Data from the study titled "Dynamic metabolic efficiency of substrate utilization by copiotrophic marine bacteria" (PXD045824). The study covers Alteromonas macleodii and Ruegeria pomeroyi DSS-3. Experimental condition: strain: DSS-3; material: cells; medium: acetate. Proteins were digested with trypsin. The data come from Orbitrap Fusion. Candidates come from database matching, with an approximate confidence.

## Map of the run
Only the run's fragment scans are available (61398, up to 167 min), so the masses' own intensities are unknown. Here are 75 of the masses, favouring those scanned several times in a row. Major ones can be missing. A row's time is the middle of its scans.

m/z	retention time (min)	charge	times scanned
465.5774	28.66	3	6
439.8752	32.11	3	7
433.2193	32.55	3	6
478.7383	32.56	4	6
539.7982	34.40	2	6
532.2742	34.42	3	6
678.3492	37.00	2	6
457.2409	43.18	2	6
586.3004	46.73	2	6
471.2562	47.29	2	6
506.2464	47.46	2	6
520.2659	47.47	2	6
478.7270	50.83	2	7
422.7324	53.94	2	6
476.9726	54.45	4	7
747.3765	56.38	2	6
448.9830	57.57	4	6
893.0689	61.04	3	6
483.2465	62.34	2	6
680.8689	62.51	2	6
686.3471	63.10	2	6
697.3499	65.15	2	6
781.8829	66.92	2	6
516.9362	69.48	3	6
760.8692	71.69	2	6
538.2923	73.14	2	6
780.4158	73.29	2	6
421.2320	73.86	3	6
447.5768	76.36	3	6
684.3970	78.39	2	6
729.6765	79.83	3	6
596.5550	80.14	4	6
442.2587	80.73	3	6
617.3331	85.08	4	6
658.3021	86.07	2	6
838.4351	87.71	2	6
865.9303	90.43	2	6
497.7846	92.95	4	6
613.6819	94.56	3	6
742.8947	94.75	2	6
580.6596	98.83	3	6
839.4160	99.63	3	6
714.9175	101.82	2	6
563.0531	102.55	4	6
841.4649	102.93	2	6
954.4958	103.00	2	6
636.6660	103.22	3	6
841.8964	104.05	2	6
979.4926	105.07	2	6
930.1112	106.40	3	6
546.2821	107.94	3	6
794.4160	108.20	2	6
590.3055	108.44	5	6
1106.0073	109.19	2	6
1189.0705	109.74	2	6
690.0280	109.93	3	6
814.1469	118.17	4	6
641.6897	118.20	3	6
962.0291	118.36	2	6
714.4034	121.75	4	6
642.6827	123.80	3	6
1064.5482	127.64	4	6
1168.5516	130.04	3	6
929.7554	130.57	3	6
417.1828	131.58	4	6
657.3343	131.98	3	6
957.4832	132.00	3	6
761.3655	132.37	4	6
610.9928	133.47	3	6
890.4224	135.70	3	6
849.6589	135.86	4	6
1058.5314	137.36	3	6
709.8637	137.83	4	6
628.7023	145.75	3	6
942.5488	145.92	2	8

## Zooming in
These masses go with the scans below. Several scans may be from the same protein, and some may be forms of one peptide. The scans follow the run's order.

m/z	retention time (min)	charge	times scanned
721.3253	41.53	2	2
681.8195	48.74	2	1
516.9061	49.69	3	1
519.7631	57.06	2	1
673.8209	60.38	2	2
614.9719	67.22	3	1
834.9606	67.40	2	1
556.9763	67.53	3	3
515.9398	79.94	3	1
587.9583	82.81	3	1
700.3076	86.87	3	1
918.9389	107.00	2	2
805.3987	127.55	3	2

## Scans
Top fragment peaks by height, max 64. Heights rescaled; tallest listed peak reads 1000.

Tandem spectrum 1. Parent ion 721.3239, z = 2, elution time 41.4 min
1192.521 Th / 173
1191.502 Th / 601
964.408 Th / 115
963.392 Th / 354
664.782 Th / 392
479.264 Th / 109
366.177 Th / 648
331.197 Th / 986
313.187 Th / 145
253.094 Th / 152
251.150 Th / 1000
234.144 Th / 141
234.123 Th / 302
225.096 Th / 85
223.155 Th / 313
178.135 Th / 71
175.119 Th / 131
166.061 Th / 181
Suggested sequence: LHDISGEDEDPSK
Confidence in the match: 0.99
Source protein: AAA+ ATPase domain-containing protein (SPOA0124, Q5LLA2)
Fragment annotation: 251.150 [b2] | 331.197 [y3] | 366.177 [b3] | 1191.502 [y11] | 664.782 [y12^2+] | 963.392 [y9] | 223.155 [a2] | 253.094 [int(HD)] | 313.187 [y3-H2O] | 234.144 [y2] | 479.264 [b4] | 225.096 [int(HD-CO)]

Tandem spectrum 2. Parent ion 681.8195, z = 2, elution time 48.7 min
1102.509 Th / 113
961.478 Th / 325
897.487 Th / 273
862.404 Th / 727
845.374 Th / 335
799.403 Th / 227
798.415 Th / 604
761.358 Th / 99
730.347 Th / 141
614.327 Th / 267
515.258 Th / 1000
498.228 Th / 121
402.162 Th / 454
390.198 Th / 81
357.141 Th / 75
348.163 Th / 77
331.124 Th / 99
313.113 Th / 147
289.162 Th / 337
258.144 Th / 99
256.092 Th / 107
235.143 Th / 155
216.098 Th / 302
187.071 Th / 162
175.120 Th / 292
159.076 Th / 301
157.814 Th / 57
Suggested sequence: DASGAVTM(+15.99)VPENR
Confidence in the match: 0.99
Source protein: Polyamine ABC transporter, permease protein (SPO3474, Q5LMT8)
Fragment annotation: 515.258 [y4] | 862.404 [y7] | 798.415 [y7-CH4SO] | 402.162 [b5] | 289.162 [y2] | 845.374 [y7-NH3] | 961.478 [y8] | 216.098 [int(ASG)] | 159.076 [a2] | 175.120 [y1] | 614.327 [y5] | 187.071 [b2] | 313.113 [b4-H2O] | 498.228 [y4-NH3] | 256.092 [b3-H2O] | 331.124 [b4] | 761.358 [y6]

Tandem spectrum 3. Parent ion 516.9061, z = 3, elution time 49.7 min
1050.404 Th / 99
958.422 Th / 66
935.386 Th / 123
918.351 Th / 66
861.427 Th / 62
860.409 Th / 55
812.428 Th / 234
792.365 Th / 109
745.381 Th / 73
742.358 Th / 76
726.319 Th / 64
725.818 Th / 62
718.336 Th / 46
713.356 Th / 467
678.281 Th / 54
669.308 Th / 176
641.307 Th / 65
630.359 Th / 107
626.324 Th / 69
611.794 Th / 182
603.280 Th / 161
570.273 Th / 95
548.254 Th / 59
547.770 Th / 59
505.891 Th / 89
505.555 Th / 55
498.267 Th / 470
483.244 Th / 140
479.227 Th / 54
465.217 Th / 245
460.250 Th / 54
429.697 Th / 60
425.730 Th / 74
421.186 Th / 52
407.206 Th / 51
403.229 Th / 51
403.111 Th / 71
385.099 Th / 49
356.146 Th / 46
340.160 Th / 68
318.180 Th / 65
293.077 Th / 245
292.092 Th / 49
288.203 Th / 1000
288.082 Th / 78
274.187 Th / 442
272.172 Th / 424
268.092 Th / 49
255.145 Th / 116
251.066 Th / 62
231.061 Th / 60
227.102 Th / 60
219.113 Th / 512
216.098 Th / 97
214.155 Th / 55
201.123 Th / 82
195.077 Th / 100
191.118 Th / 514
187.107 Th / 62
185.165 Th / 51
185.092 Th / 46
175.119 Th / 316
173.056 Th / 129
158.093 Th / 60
Suggested sequence: NPDQEDRYQDLR
Confidence in the match: 0.99
Source protein: AAA+ ATPase domain-containing protein (SPOA0124, Q5LLA2)
Fragment annotation: 288.203 [y2] | 175.119 [y1] | 611.794 [y9^2+] | 669.308 [y10^2+] | 603.280 [y9-NH3^2+] | 483.244 [y7^2+] | 195.077 [b2-NH3] | 425.730 [y6^2+] | 158.093 [y1-NH3] | 547.770 [y8^2+] | 403.229 [y3]
Looks chimeric with: GDDDLGADVR, charge 2, m/z 516.73; its peaks: 173.056 [b2] | 274.187 [y2] | 288.082 [b3] | 403.111 [b4] | 460.250 [y4] | 630.359 [y6] | 745.381 [y7] | 860.409 [y8]

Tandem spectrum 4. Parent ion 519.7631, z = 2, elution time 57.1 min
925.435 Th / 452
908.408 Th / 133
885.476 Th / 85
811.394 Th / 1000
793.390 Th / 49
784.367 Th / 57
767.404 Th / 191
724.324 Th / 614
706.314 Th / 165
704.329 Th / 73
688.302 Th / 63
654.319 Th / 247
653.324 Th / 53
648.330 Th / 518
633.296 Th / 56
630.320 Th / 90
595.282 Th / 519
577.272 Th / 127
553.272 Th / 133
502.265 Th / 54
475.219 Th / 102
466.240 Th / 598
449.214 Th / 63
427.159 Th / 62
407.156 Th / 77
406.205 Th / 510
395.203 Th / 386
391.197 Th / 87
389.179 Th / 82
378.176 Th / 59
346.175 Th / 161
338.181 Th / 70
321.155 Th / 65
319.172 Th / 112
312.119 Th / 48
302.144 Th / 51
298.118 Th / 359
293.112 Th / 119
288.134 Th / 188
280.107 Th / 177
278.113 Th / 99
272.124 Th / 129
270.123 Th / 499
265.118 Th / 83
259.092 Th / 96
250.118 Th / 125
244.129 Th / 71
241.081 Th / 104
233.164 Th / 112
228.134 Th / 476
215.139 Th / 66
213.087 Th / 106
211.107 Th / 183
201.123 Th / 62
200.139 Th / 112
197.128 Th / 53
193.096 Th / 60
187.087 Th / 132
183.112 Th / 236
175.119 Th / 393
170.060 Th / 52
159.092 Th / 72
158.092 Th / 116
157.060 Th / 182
Suggested sequence: INYELSGSR
Confidence in the match: 0.99
Source protein: Polyamine ABC transporter, permease protein (SPO3474, Q5LMT8)
Fragment annotation: 811.394 [y7] | 648.330 [y6] | 406.205 [y4] | 228.134 [b2] | 925.435 [y8] | 175.119 [y1] | 211.107 [b2-NH3] | 908.408 [y8-NH3] | 158.092 [y1-NH3] | 319.172 [y3] | 200.139 [a2] | 630.320 [y6-H2O] | 391.197 [b3] | 389.179 [y4-NH3] | 407.156 [int(NYE)] | 502.265 [y5-NH3] | 302.144 [y3-NH3] | 793.390 [y7-H2O]
Looks chimeric with: EWEEAGYR, charge 2, m/z 520.23; its peaks: 338.181 [y2] | 395.203 [y3] | 466.240 [y4] | 595.282 [y5] | 724.324 [y6]

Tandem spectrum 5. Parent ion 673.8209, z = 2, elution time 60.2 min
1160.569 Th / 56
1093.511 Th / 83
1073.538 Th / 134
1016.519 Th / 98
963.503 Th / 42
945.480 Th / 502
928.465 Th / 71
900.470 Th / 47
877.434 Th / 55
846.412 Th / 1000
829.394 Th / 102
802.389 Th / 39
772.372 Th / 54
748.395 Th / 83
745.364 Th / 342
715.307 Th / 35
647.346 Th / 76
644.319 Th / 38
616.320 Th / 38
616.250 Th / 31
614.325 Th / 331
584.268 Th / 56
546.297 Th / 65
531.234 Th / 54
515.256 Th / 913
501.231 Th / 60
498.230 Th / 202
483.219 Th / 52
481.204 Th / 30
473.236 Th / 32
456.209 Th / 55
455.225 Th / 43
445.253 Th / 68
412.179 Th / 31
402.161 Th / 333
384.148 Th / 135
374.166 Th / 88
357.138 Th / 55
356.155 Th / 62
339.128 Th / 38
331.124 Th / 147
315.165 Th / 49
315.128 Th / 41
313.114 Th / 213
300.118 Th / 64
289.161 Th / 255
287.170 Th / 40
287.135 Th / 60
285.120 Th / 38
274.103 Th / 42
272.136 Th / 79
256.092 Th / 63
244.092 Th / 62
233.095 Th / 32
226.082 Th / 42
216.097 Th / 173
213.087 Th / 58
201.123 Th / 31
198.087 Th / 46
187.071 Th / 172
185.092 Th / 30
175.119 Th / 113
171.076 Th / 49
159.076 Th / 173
Relative to scan 2, this peptide measures about 16.00 Da lighter. Shared peaks include that scan's b2, b4, b5, y1, y2, y4 and y5. Shifted by that mass: scan 2's y6 to 745.364, y7 to 846.412, y8 to 945.480.
Suggested sequence: DASGAVTMVPENR
Confidence in the match: 0.99
Source protein: Polyamine ABC transporter, permease protein (SPO3474, Q5LMT8)
Fragment annotation: 846.412 [y7] | 515.256 [y4] | 945.480 [y8] | 745.364 [y6] | 402.161 [b5] | 614.325 [y5] | 289.161 [y2] | 313.114 [b4-H2O] | 498.230 [y4-NH3] | 159.076 [a2] | 216.097 [int(ASG)] | 187.071 [b2] | 331.124 [b4] | 384.148 [b5-H2O] | 1073.538 [y10] | 175.119 [y1] | 1016.519 [y9] | 374.166 [a5] | 272.136 [y2-NH3] | 256.092 [b3-H2O] | 244.092 [int(EN)] | 287.135 [int(ASGA)] | 501.231 [b6] | 1160.569 [y11] | 584.268 [b7-H2O] | 483.219 [b6-H2O] | 315.165 [int(SGAV)] | 198.087 [int(ASG-H2O)] | 274.103 [b3] | 226.082 [int(EN-H2O)] | 715.307 [b8-H2O] | 233.095 [int(TM)] | 473.236 [a6] | 201.123 [int(VT)]

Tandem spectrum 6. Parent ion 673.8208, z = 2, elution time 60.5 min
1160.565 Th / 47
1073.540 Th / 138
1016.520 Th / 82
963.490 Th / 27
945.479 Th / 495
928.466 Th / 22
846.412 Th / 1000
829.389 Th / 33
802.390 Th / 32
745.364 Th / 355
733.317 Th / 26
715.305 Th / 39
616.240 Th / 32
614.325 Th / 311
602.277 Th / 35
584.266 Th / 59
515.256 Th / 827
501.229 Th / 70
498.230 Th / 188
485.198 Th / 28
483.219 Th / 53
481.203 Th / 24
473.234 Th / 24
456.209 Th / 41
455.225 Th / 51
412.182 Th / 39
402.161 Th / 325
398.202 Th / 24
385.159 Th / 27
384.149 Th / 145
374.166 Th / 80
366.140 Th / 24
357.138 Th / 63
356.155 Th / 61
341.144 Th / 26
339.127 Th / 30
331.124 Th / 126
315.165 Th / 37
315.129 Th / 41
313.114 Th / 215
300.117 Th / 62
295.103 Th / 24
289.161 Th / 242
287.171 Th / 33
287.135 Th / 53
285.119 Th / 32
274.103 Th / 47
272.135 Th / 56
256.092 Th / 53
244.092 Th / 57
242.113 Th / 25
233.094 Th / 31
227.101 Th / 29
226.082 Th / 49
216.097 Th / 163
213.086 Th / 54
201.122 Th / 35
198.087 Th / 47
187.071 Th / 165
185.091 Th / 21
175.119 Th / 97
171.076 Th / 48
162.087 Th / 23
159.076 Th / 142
Same precursor as scan 5 and at about the same time. Shared peaks include scan 5's y4, y5, y6, y7, y8, y9, y10 and y11.
Suggested sequence: DASGAVTMVPENR
Confidence in the match: 0.99
Source protein: Polyamine ABC transporter, permease protein (SPO3474, Q5LMT8)
Fragment annotation: 846.412 [y7] | 515.256 [y4] | 945.479 [y8] | 745.364 [y6] | 402.161 [b5] | 614.325 [y5] | 289.161 [y2] | 313.114 [b4-H2O] | 498.230 [y4-NH3] | 187.071 [b2] | 216.097 [int(ASG)] | 384.149 [b5-H2O] | 159.076 [a2] | 1073.540 [y10] | 331.124 [b4] | 175.119 [y1] | 1016.520 [y9] | 374.166 [a5] | 501.229 [b6] | 584.266 [b7-H2O] | 244.092 [int(EN)] | 272.135 [y2-NH3] | 256.092 [b3-H2O] | 287.135 [int(ASGA)] | 483.219 [b6-H2O] | 226.082 [int(EN-H2O)] | 198.087 [int(ASG-H2O)] | 274.103 [b3] | 1160.565 [y11] | 715.305 [b8-H2O] | 315.165 [int(SGAV)] | 602.277 [b7] | 201.122 [int(VT)] | 829.389 [y7-NH3] | 233.094 [int(TM)] | 227.101 [int(PE)] | 341.144 [int(PEN)] | 733.317 [b8] | 473.234 [a6]

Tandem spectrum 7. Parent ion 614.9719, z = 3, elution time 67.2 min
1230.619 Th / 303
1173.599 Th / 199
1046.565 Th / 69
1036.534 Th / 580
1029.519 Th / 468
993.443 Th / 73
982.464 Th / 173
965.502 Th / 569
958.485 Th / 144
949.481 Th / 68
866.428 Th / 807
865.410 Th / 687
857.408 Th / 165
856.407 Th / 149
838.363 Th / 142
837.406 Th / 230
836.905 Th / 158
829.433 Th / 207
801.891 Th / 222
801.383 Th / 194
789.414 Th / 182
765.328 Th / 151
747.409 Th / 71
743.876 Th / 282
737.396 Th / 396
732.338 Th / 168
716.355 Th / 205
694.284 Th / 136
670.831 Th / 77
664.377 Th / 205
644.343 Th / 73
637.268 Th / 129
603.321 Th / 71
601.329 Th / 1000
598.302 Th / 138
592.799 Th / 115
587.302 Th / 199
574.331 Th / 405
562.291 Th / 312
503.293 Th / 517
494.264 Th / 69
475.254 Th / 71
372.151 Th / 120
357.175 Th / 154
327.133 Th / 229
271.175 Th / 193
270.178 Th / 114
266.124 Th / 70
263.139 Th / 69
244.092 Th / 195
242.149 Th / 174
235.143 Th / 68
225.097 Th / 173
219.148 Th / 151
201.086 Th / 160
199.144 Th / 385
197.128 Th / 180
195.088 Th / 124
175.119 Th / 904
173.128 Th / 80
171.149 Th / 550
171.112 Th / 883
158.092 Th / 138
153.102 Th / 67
Suggested sequence: LGADGAQGHAVEYAGSAIR
Confidence in the match: 0.99
Source protein: 3-isopropylmalate dehydratase (leuC-2, Q5LTD8)
Fragment annotation: 175.119 [y1] | 171.112 [b2] | 866.428 [y8] | 865.410 [y18^2+] | 1036.534 [y10] | 965.502 [y9] | 503.293 [y5] | 574.331 [y6] | 737.396 [y7] | 1230.619 [y12] | 743.876 [y15^2+] | 837.406 [y17^2+ M+1] | 801.891 [y16^2+ M+1] | 1173.599 [y11] | 587.302 [y11^2+] | 244.092 [int(GAD)] | 801.383 [y16^2+] | 271.175 [y2-NH3] | 242.149 [b3] | 836.905 [y17^2+] | 357.175 [b4] | 856.407 [y18-H2O^2+] | 158.092 [y1-NH3] | 195.088 [int(GH)] | 372.151 [int(DGAQ)] | 670.831 [y13-H2O^2+] | 266.124 [int(GHA)] | 153.102 [b2-H2O]

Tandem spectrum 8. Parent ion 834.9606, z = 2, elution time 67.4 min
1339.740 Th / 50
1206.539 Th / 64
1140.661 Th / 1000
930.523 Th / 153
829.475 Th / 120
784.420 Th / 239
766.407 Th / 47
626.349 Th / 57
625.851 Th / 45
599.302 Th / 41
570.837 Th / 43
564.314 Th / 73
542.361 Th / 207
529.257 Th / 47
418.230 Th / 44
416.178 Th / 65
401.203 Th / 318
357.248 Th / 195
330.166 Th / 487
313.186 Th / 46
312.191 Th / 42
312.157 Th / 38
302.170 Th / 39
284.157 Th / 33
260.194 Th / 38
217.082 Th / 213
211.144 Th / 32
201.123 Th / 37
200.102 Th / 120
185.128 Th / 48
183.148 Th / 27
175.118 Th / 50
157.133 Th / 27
Suggested sequence: TDIAQPLTTADGKPLK
Confidence in the match: 0.99
Source protein: Polyamine ABC transporter, permease protein (SPO3474, Q5LMT8)
Fragment annotation: 1140.661 [y11] | 330.166 [b3] | 401.203 [b4] | 217.082 [b2] | 542.361 [y5] | 357.248 [y3] | 930.523 [y9] | 829.475 [y8] | 200.102 [int(AQ)] | 626.349 [y12-NH3^2+] | 1339.740 [y13] | 185.128 [int(IA)] | 529.257 [b5] | 313.186 [int(IAQ)] | 625.851 [y12-H2O^2+] | 570.837 [y11^2+] | 312.191 [int(PLT)] | 599.302 [int(PLTTAD)] | 302.170 [a3] | 260.194 [y2] | 312.157 [b3-H2O] | 211.144 [int(PL)] | 157.133 [int(IA-CO)] | 183.148 [int(PL-CO)]

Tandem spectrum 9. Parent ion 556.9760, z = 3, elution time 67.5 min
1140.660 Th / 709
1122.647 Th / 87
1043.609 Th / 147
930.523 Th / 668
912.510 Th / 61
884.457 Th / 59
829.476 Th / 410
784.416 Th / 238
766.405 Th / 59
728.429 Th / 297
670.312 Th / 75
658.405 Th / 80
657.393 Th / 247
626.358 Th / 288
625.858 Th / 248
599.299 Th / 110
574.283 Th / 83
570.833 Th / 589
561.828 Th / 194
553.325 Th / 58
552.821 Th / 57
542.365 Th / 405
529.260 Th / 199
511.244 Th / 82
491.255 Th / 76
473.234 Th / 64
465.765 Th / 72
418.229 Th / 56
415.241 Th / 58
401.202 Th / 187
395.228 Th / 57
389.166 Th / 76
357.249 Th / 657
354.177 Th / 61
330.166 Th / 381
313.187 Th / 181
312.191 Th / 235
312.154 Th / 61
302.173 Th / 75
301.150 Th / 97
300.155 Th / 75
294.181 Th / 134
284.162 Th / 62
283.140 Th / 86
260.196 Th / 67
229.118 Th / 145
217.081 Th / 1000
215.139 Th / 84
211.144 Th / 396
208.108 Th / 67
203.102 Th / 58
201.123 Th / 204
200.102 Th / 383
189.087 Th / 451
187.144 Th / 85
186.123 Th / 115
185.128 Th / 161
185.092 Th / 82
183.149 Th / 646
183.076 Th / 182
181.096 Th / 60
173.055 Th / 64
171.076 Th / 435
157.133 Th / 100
Same neutral mass as scan 8, at another charge and at about the same time. Recurring here: scan 8's b5, y2, y3, y5, y8, y9, y11 and y11^2+.
Suggested sequence: TDIAQPLTTADGKPLK
Confidence in the match: 0.99
Source protein: Polyamine ABC transporter, permease protein (SPO3474, Q5LMT8)
Fragment annotation: 217.081 [b2] | 1140.660 [y11] | 930.523 [y9] | 357.249 [y3] | 183.149 [int(PL-CO)] | 570.833 [y11^2+] | 189.087 [a2] | 829.476 [y8] | 542.365 [y5] | 211.144 [int(PL)] | 200.102 [int(AQ)] | 330.166 [b3] | 728.429 [y7] | 626.358 [y12-H2O^2+ M+1] | 625.858 [y12-H2O^2+] | 657.393 [y6] | 312.191 [int(PLT)] | 201.123 [int(DI-CO)] | 529.260 [b5] | 561.828 [y11-H2O^2+] | 401.202 [b4] | 313.187 [int(IAQ)] | 185.128 [int(IA)] | 1043.609 [y10] | 229.118 [int(DI)] | 294.181 [int(PLT-H2O)] | 186.123 [int(GK)] | 599.299 [int(PLTTAD)] | 157.133 [int(IA-CO)] | 301.150 [int(DGK)] | 1122.647 [y11-H2O] | 187.144 [int(LT-CO)] | 215.139 [int(LT)] | 185.092 [int(TT-H2O)] | 389.166 [int(TTAD)] | 302.173 [a3] | 300.155 [int(DIA)] | 465.765 [y9^2+] | 260.196 [y2] | 173.055 [int(DG)] | 912.510 [y9-H2O] | 312.154 [b3-H2O] | 415.241 [y8^2+] | 203.102 [int(TT)]

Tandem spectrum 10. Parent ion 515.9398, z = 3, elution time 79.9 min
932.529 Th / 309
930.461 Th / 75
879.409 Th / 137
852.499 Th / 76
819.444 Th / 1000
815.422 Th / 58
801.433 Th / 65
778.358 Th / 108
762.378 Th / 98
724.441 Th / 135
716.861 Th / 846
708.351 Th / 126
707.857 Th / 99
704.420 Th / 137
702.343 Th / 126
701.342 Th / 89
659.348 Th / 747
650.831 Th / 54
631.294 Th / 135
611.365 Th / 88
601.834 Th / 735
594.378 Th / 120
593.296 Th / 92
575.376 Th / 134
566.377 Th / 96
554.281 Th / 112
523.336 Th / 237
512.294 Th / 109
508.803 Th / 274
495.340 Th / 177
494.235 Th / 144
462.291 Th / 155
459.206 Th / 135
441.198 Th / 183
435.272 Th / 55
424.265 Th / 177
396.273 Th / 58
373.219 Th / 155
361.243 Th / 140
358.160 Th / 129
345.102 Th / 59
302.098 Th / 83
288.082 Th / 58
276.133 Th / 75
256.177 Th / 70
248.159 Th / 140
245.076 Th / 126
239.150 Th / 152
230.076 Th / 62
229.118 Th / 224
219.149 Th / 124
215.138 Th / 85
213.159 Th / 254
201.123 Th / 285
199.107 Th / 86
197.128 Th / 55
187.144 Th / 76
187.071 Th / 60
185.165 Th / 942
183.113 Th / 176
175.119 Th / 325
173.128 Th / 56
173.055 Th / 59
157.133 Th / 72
Suggested sequence: IDDGEFQLVRPTR
Confidence in the match: 0.99
Source protein: AAA+ ATPase domain-containing protein (SPOA0124, Q5LLA2)
Fragment annotation: 716.861 [y12^2+] | 659.348 [y11^2+] | 601.834 [y10^2+] | 175.119 [y1] | 201.123 [a2] | 508.803 [y8^2+] | 229.118 [b2] | 373.219 [y3] | 724.441 [y6-NH3] | 708.351 [y12-NH3^2+] | 512.294 [y4-NH3] | 707.857 [y12-H2O^2+] | 611.365 [y5-NH3] | 302.098 [int(DGE)] | 852.499 [y7-NH3] | 288.082 [int(DDG)] | 435.272 [y7^2+] | 650.831 [y11-NH3^2+]
Looks chimeric with: VRPAVAQDGGDITFHGFDR, charge 4, m/z 515.26; its peaks: 256.177 [b2] | 424.265 [b4] | 494.235 [y4] | 523.336 [b5] | 631.294 [y5] | 778.358 [y6] | 879.409 [y7]

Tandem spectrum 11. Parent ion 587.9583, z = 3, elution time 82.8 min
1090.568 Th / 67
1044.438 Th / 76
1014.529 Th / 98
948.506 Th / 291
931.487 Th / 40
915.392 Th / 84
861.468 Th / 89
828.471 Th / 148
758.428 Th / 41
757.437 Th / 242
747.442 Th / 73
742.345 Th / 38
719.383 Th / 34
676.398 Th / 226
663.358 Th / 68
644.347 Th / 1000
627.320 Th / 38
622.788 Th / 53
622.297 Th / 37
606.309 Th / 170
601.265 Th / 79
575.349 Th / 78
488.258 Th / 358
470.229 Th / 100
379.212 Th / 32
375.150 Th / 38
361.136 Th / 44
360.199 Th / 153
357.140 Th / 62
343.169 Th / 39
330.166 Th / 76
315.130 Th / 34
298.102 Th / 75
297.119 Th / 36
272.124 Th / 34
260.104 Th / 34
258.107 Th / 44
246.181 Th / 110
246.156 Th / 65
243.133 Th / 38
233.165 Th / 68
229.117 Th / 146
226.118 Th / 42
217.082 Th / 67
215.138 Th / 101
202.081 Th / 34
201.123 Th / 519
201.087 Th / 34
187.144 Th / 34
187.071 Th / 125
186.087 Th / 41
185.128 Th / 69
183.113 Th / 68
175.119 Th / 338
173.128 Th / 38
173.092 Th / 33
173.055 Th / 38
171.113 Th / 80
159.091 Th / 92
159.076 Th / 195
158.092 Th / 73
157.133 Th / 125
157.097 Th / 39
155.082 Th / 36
Suggested sequence: SATDLMQGEALGVQNAR with an M+1 precursor
Confidence in the match: 0.99
Source protein: AAA+ ATPase domain-containing protein (SPOA0124, Q5LLA2)
Fragment annotation: 644.347 [y6] | 201.123 [int(DL-CO)] | 488.258 [y4] | 175.119 [y1] | 757.437 [y7] | 159.076 [b2] | 360.199 [y3] | 828.471 [y8] | 229.117 [int(DL)] | 187.071 [int(GE)] | 157.133 [int(AL-CO)] | 470.229 [b5-H2O] | 1014.529 [y10] | 915.392 [b9-H2O] | 171.113 [int(LG)] | 601.265 [b6-H2O] | 330.166 [int(TDL)] | 158.092 [y1-NH3] | 185.128 [int(AL)] | 217.082 [int(TD)] | 246.156 [y2] | 357.140 [b4-H2O] | 258.107 [int(GEA)] | 186.087 [int(QG)] | 157.097 [int(GV)] | 343.169 [y3-NH3] | 375.150 [b4] | 627.320 [y6-NH3] | 155.082 [int(AT-H2O)] | 297.119 [int(QGE-H2O)] | 201.087 [int(EA)] | 315.130 [int(QGE)] | 260.104 [int(MQ)] | 173.092 [int(AT)]

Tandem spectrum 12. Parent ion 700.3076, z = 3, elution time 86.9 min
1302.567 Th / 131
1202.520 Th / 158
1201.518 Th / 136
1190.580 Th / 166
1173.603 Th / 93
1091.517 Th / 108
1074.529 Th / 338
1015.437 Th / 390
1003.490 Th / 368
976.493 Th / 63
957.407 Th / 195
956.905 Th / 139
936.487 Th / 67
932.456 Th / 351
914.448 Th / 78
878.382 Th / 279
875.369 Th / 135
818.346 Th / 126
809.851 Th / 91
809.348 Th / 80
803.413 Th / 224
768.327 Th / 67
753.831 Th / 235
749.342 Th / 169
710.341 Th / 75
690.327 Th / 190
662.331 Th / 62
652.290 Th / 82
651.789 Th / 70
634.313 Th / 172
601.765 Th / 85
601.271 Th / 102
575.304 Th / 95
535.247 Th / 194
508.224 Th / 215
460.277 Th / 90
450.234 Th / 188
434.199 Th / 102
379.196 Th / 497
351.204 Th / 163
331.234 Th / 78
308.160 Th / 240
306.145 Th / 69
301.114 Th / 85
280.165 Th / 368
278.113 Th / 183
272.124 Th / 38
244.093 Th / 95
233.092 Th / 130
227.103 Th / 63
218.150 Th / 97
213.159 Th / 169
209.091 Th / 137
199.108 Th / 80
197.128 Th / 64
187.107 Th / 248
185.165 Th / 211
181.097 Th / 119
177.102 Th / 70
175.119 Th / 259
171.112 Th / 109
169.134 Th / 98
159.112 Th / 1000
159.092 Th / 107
Suggested sequence: SVYNEGFTWHEDVTSGDR
Confidence in the match: 0.99
Source protein: Polyamine ABC transporter, permease protein (SPO3474, Q5LMT8)
Fragment annotation: 159.112 [a2] | 1015.437 [y9] | 878.382 [y8] | 175.119 [y1] | 187.107 [b2] | 753.831 [y13^2+] | 508.224 [y9^2+] | 957.407 [y16^2+ M+1] | 535.247 [y5] | 278.113 [int(YN)] | 634.313 [y6] | 749.342 [y7] | 1202.520 [y10 M+1] | 956.905 [y16^2+] | 209.091 [y4-NH3^2+] | 1201.518 [y10] | 875.369 [y15^2+] | 1302.567 [y11] | 818.346 [y14^2+] | 159.092 [imm W] | 434.199 [y4] | 244.093 [int(NE)] | 809.851 [y14-H2O^2+ M+1] | 301.114 [int(NEG)] | 652.290 [y11^2+ M+1] | 809.348 [y14-H2O^2+] | 651.789 [y11^2+] | 306.145 [int(GFT)]
Looks chimeric with: EPVAAEIDDELAK, charge 2, m/z 700.35; its peaks: 218.150 [y2] | 227.103 [b2] | 331.234 [y3] | 460.277 [y4] | 575.304 [y5] | 690.327 [y6] | 803.413 [y7] | 932.456 [y8] | 1003.490 [y9] | 1074.529 [y10] | 1173.603 [y11]

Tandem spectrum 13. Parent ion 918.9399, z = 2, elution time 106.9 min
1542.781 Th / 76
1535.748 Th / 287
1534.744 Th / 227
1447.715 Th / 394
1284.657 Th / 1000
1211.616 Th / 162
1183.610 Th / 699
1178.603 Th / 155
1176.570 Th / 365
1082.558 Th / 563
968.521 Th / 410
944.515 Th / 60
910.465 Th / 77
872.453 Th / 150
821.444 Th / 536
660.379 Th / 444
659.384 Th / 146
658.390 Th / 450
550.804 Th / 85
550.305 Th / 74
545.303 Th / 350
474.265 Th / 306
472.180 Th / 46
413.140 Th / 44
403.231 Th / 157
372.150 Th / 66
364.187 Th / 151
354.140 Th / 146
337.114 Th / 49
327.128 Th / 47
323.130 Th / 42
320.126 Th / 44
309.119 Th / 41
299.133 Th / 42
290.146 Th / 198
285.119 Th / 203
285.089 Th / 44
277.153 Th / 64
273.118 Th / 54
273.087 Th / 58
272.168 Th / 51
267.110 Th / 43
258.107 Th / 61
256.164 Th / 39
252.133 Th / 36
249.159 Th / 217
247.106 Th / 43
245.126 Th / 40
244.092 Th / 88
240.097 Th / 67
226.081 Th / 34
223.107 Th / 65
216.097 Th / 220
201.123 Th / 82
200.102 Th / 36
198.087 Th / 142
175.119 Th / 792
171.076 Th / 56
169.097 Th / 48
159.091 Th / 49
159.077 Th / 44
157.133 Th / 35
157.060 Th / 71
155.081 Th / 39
Suggested sequence: GASSSYTTNFYLAAIDR
Confidence in the match: 0.99
Source protein: Polyamine ABC transporter, permease protein (SPO3474, Q5LMT8)
Fragment annotation: 1284.657 [y11] | 175.119 [y1] | 1183.610 [y10] | 1082.558 [y9] | 821.444 [y7] | 658.390 [y6] | 968.521 [y8] | 1447.715 [y12] | 545.303 [y5] | 474.265 [y4] | 1535.748 [y13 M+1] | 1534.744 [y13] | 216.097 [b3] | 249.159 [int(YL-CO)] | 285.119 [b4-H2O] | 290.146 [y2] | 403.231 [y3] | 198.087 [b3-H2O] | 372.150 [b5-H2O] | 277.153 [int(YL)] | 273.118 [y2-NH3] | 159.077 [int(AS)] | 256.164 [int(LAA)]

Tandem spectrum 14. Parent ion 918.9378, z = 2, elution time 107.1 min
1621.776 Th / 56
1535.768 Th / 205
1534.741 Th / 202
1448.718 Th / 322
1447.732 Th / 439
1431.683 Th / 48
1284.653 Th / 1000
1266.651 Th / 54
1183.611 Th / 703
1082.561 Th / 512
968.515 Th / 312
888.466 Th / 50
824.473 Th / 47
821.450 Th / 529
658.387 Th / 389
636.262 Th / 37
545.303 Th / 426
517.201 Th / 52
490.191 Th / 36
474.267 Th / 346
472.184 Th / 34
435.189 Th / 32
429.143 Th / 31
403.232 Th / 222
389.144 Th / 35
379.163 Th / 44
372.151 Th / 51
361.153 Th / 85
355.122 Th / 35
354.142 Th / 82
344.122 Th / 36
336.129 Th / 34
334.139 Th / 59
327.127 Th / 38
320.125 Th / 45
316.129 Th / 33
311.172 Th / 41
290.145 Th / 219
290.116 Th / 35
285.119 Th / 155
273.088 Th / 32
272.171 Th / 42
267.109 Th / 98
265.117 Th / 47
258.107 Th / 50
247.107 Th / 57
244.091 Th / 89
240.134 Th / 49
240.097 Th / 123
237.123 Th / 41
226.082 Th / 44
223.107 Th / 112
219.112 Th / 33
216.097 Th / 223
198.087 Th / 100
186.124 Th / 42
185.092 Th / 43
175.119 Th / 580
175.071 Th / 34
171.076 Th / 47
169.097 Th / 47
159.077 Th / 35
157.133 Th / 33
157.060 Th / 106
The same precursor as scan 13 and at about the same time. Shared peaks include that scan's y6, y7, y8, y9, y10, y11, y12 and y13.
Suggested sequence: GASSSYTTNFYLAAIDR
Confidence in the match: 0.99
Source protein: Polyamine ABC transporter, permease protein (SPO3474, Q5LMT8)
Fragment annotation: 1284.653 [y11] | 1183.611 [y10] | 175.119 [y1] | 821.450 [y7] | 1082.561 [y9] | 1447.732 [y12] | 545.303 [y5] | 658.387 [y6] | 474.267 [y4] | 968.515 [y8] | 216.097 [b3] | 403.232 [y3] | 290.145 [y2] | 1534.741 [y13] | 285.119 [b4-H2O] | 157.060 [int(SS-H2O)] | 198.087 [b3-H2O] | 247.107 [int(YT-H2O)] | 1621.776 [y14] | 1266.651 [y11-H2O] | 372.151 [b5-H2O] | 265.117 [int(YT)] | 237.123 [int(YT-CO)] | 636.262 [b7-H2O] | 159.077 [int(AS)] | 175.071 [int(SS)]

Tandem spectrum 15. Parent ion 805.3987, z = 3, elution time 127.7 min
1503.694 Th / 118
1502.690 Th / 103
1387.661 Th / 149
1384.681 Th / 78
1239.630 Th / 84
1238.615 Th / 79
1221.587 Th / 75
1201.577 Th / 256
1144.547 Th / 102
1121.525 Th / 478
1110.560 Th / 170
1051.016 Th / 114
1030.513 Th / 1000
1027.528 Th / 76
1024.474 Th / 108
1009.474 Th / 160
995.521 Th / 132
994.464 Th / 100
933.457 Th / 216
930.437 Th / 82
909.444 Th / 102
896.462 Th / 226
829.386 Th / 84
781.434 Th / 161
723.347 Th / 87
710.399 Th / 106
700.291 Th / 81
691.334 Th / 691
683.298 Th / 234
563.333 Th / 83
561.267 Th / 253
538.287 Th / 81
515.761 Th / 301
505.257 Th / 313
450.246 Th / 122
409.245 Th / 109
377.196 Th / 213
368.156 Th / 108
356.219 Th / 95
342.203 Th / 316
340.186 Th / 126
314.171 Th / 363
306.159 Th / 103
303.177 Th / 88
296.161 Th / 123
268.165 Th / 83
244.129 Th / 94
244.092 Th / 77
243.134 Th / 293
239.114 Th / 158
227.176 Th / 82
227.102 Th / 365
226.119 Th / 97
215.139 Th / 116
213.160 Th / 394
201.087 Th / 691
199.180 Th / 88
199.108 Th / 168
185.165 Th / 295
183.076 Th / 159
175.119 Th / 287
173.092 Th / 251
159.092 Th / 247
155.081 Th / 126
Suggested sequence: EAILELDKDWGNPELWQAMR
Confidence in the match: 0.99
Source protein: Polyamine ABC transporter, permease protein (SPO3474, Q5LMT8)
Fragment annotation: 1030.513 [y8] | 691.334 [y5] | 201.087 [b2] | 227.102 [int(PE)] | 314.171 [b3] | 505.257 [y4] | 515.761 [y8^2+] | 243.134 [int(LE)] | 175.119 [y1] | 1201.577 [y10] | 173.092 [a2] | 159.092 [imm W] | 933.457 [y7] | 377.196 [y3] | 199.108 [int(PE-CO)] | 183.076 [b2-H2O] | 1387.661 [y11] | 340.186 [int(PEL)] | 296.161 [b3-H2O] | 1503.694 [y12 M+1] | 215.139 [int(LE-CO)] | 1051.016 [y17^2+] | 409.245 [b4-H2O] | 306.159 [y2] | 1502.690 [y12] | 1144.547 [y9] | 994.464 [y16^2+] | 356.219 [int(ILE)] | 244.129 [int(DK)] | 199.180 [int(IL-CO)] | 227.176 [int(IL)] | 538.287 [b5-H2O] | 1384.681 [b12] | 1027.528 [b9]
Looks chimeric with: THELSDPGTAYQDVDAFLFGAR, charge 3, m/z 804.05; its peaks: 239.114 [b2] | 303.177 [y3] | 368.156 [b3] | 450.246 [y4] | 563.333 [y5] | 683.298 [b6] | 710.399 [y6] | 781.434 [y7] | 896.462 [y8] | 1110.560 [y10] | 1238.615 [y11]

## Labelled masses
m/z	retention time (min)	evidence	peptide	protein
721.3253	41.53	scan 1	LHDISGEDEDPSK	AAA+ ATPase domain-containing protein (Q5LLA2)
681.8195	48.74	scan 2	DASGAVTM(+15.99)VPENR	Polyamine ABC transporter, permease protein (Q5LMT8)
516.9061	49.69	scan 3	NPDQEDRYQDLR	AAA+ ATPase domain-containing protein (Q5LLA2)
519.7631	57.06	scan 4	INYELSGSR	Polyamine ABC transporter, permease protein (Q5LMT8)
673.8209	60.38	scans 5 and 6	DASGAVTMVPENR	Polyamine ABC transporter, permease protein (Q5LMT8)
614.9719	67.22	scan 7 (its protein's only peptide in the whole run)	LGADGAQGHAVEYAGSAIR	leuC-2 (rests on one peptide)
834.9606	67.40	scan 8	TDIAQPLTTADGKPLK	Polyamine ABC transporter, permease protein (Q5LMT8)
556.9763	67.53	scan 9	TDIAQPLTTADGKPLK	Polyamine ABC transporter, permease protein (Q5LMT8)
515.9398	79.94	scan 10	IDDGEFQLVRPTR	AAA+ ATPase domain-containing protein (Q5LLA2)
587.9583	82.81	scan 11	SATDLMQGEALGVQNAR with an M+1 precursor	AAA+ ATPase domain-containing protein (Q5LLA2)
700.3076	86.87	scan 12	SVYNEGFTWHEDVTSGDR	Polyamine ABC transporter, permease protein (Q5LMT8)
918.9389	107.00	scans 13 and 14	GASSSYTTNFYLAAIDR	Polyamine ABC transporter, permease protein (Q5LMT8)
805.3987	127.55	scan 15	EAILELDKDWGNPELWQAMR	Polyamine ABC transporter, permease protein (Q5LMT8)

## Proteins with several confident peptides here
- Scans 1, 3, 10 and 11: 4 peptides of AAA+ ATPase domain-containing protein (SPOA0124, Q5LLA2). These scans cover residues 817-829, 888-900, 906-922 and 943-954 of its 986 residues.
- Scans 2, 4, 5, 6, 8, 9, 12, 13, 14 and 15: 6 peptides of Polyamine ABC transporter, permease protein (SPO3474, Q5LMT8). These scans cover residues 2-17, 57-74, 122-130, 149-185 and 188-200 of its 427 residues.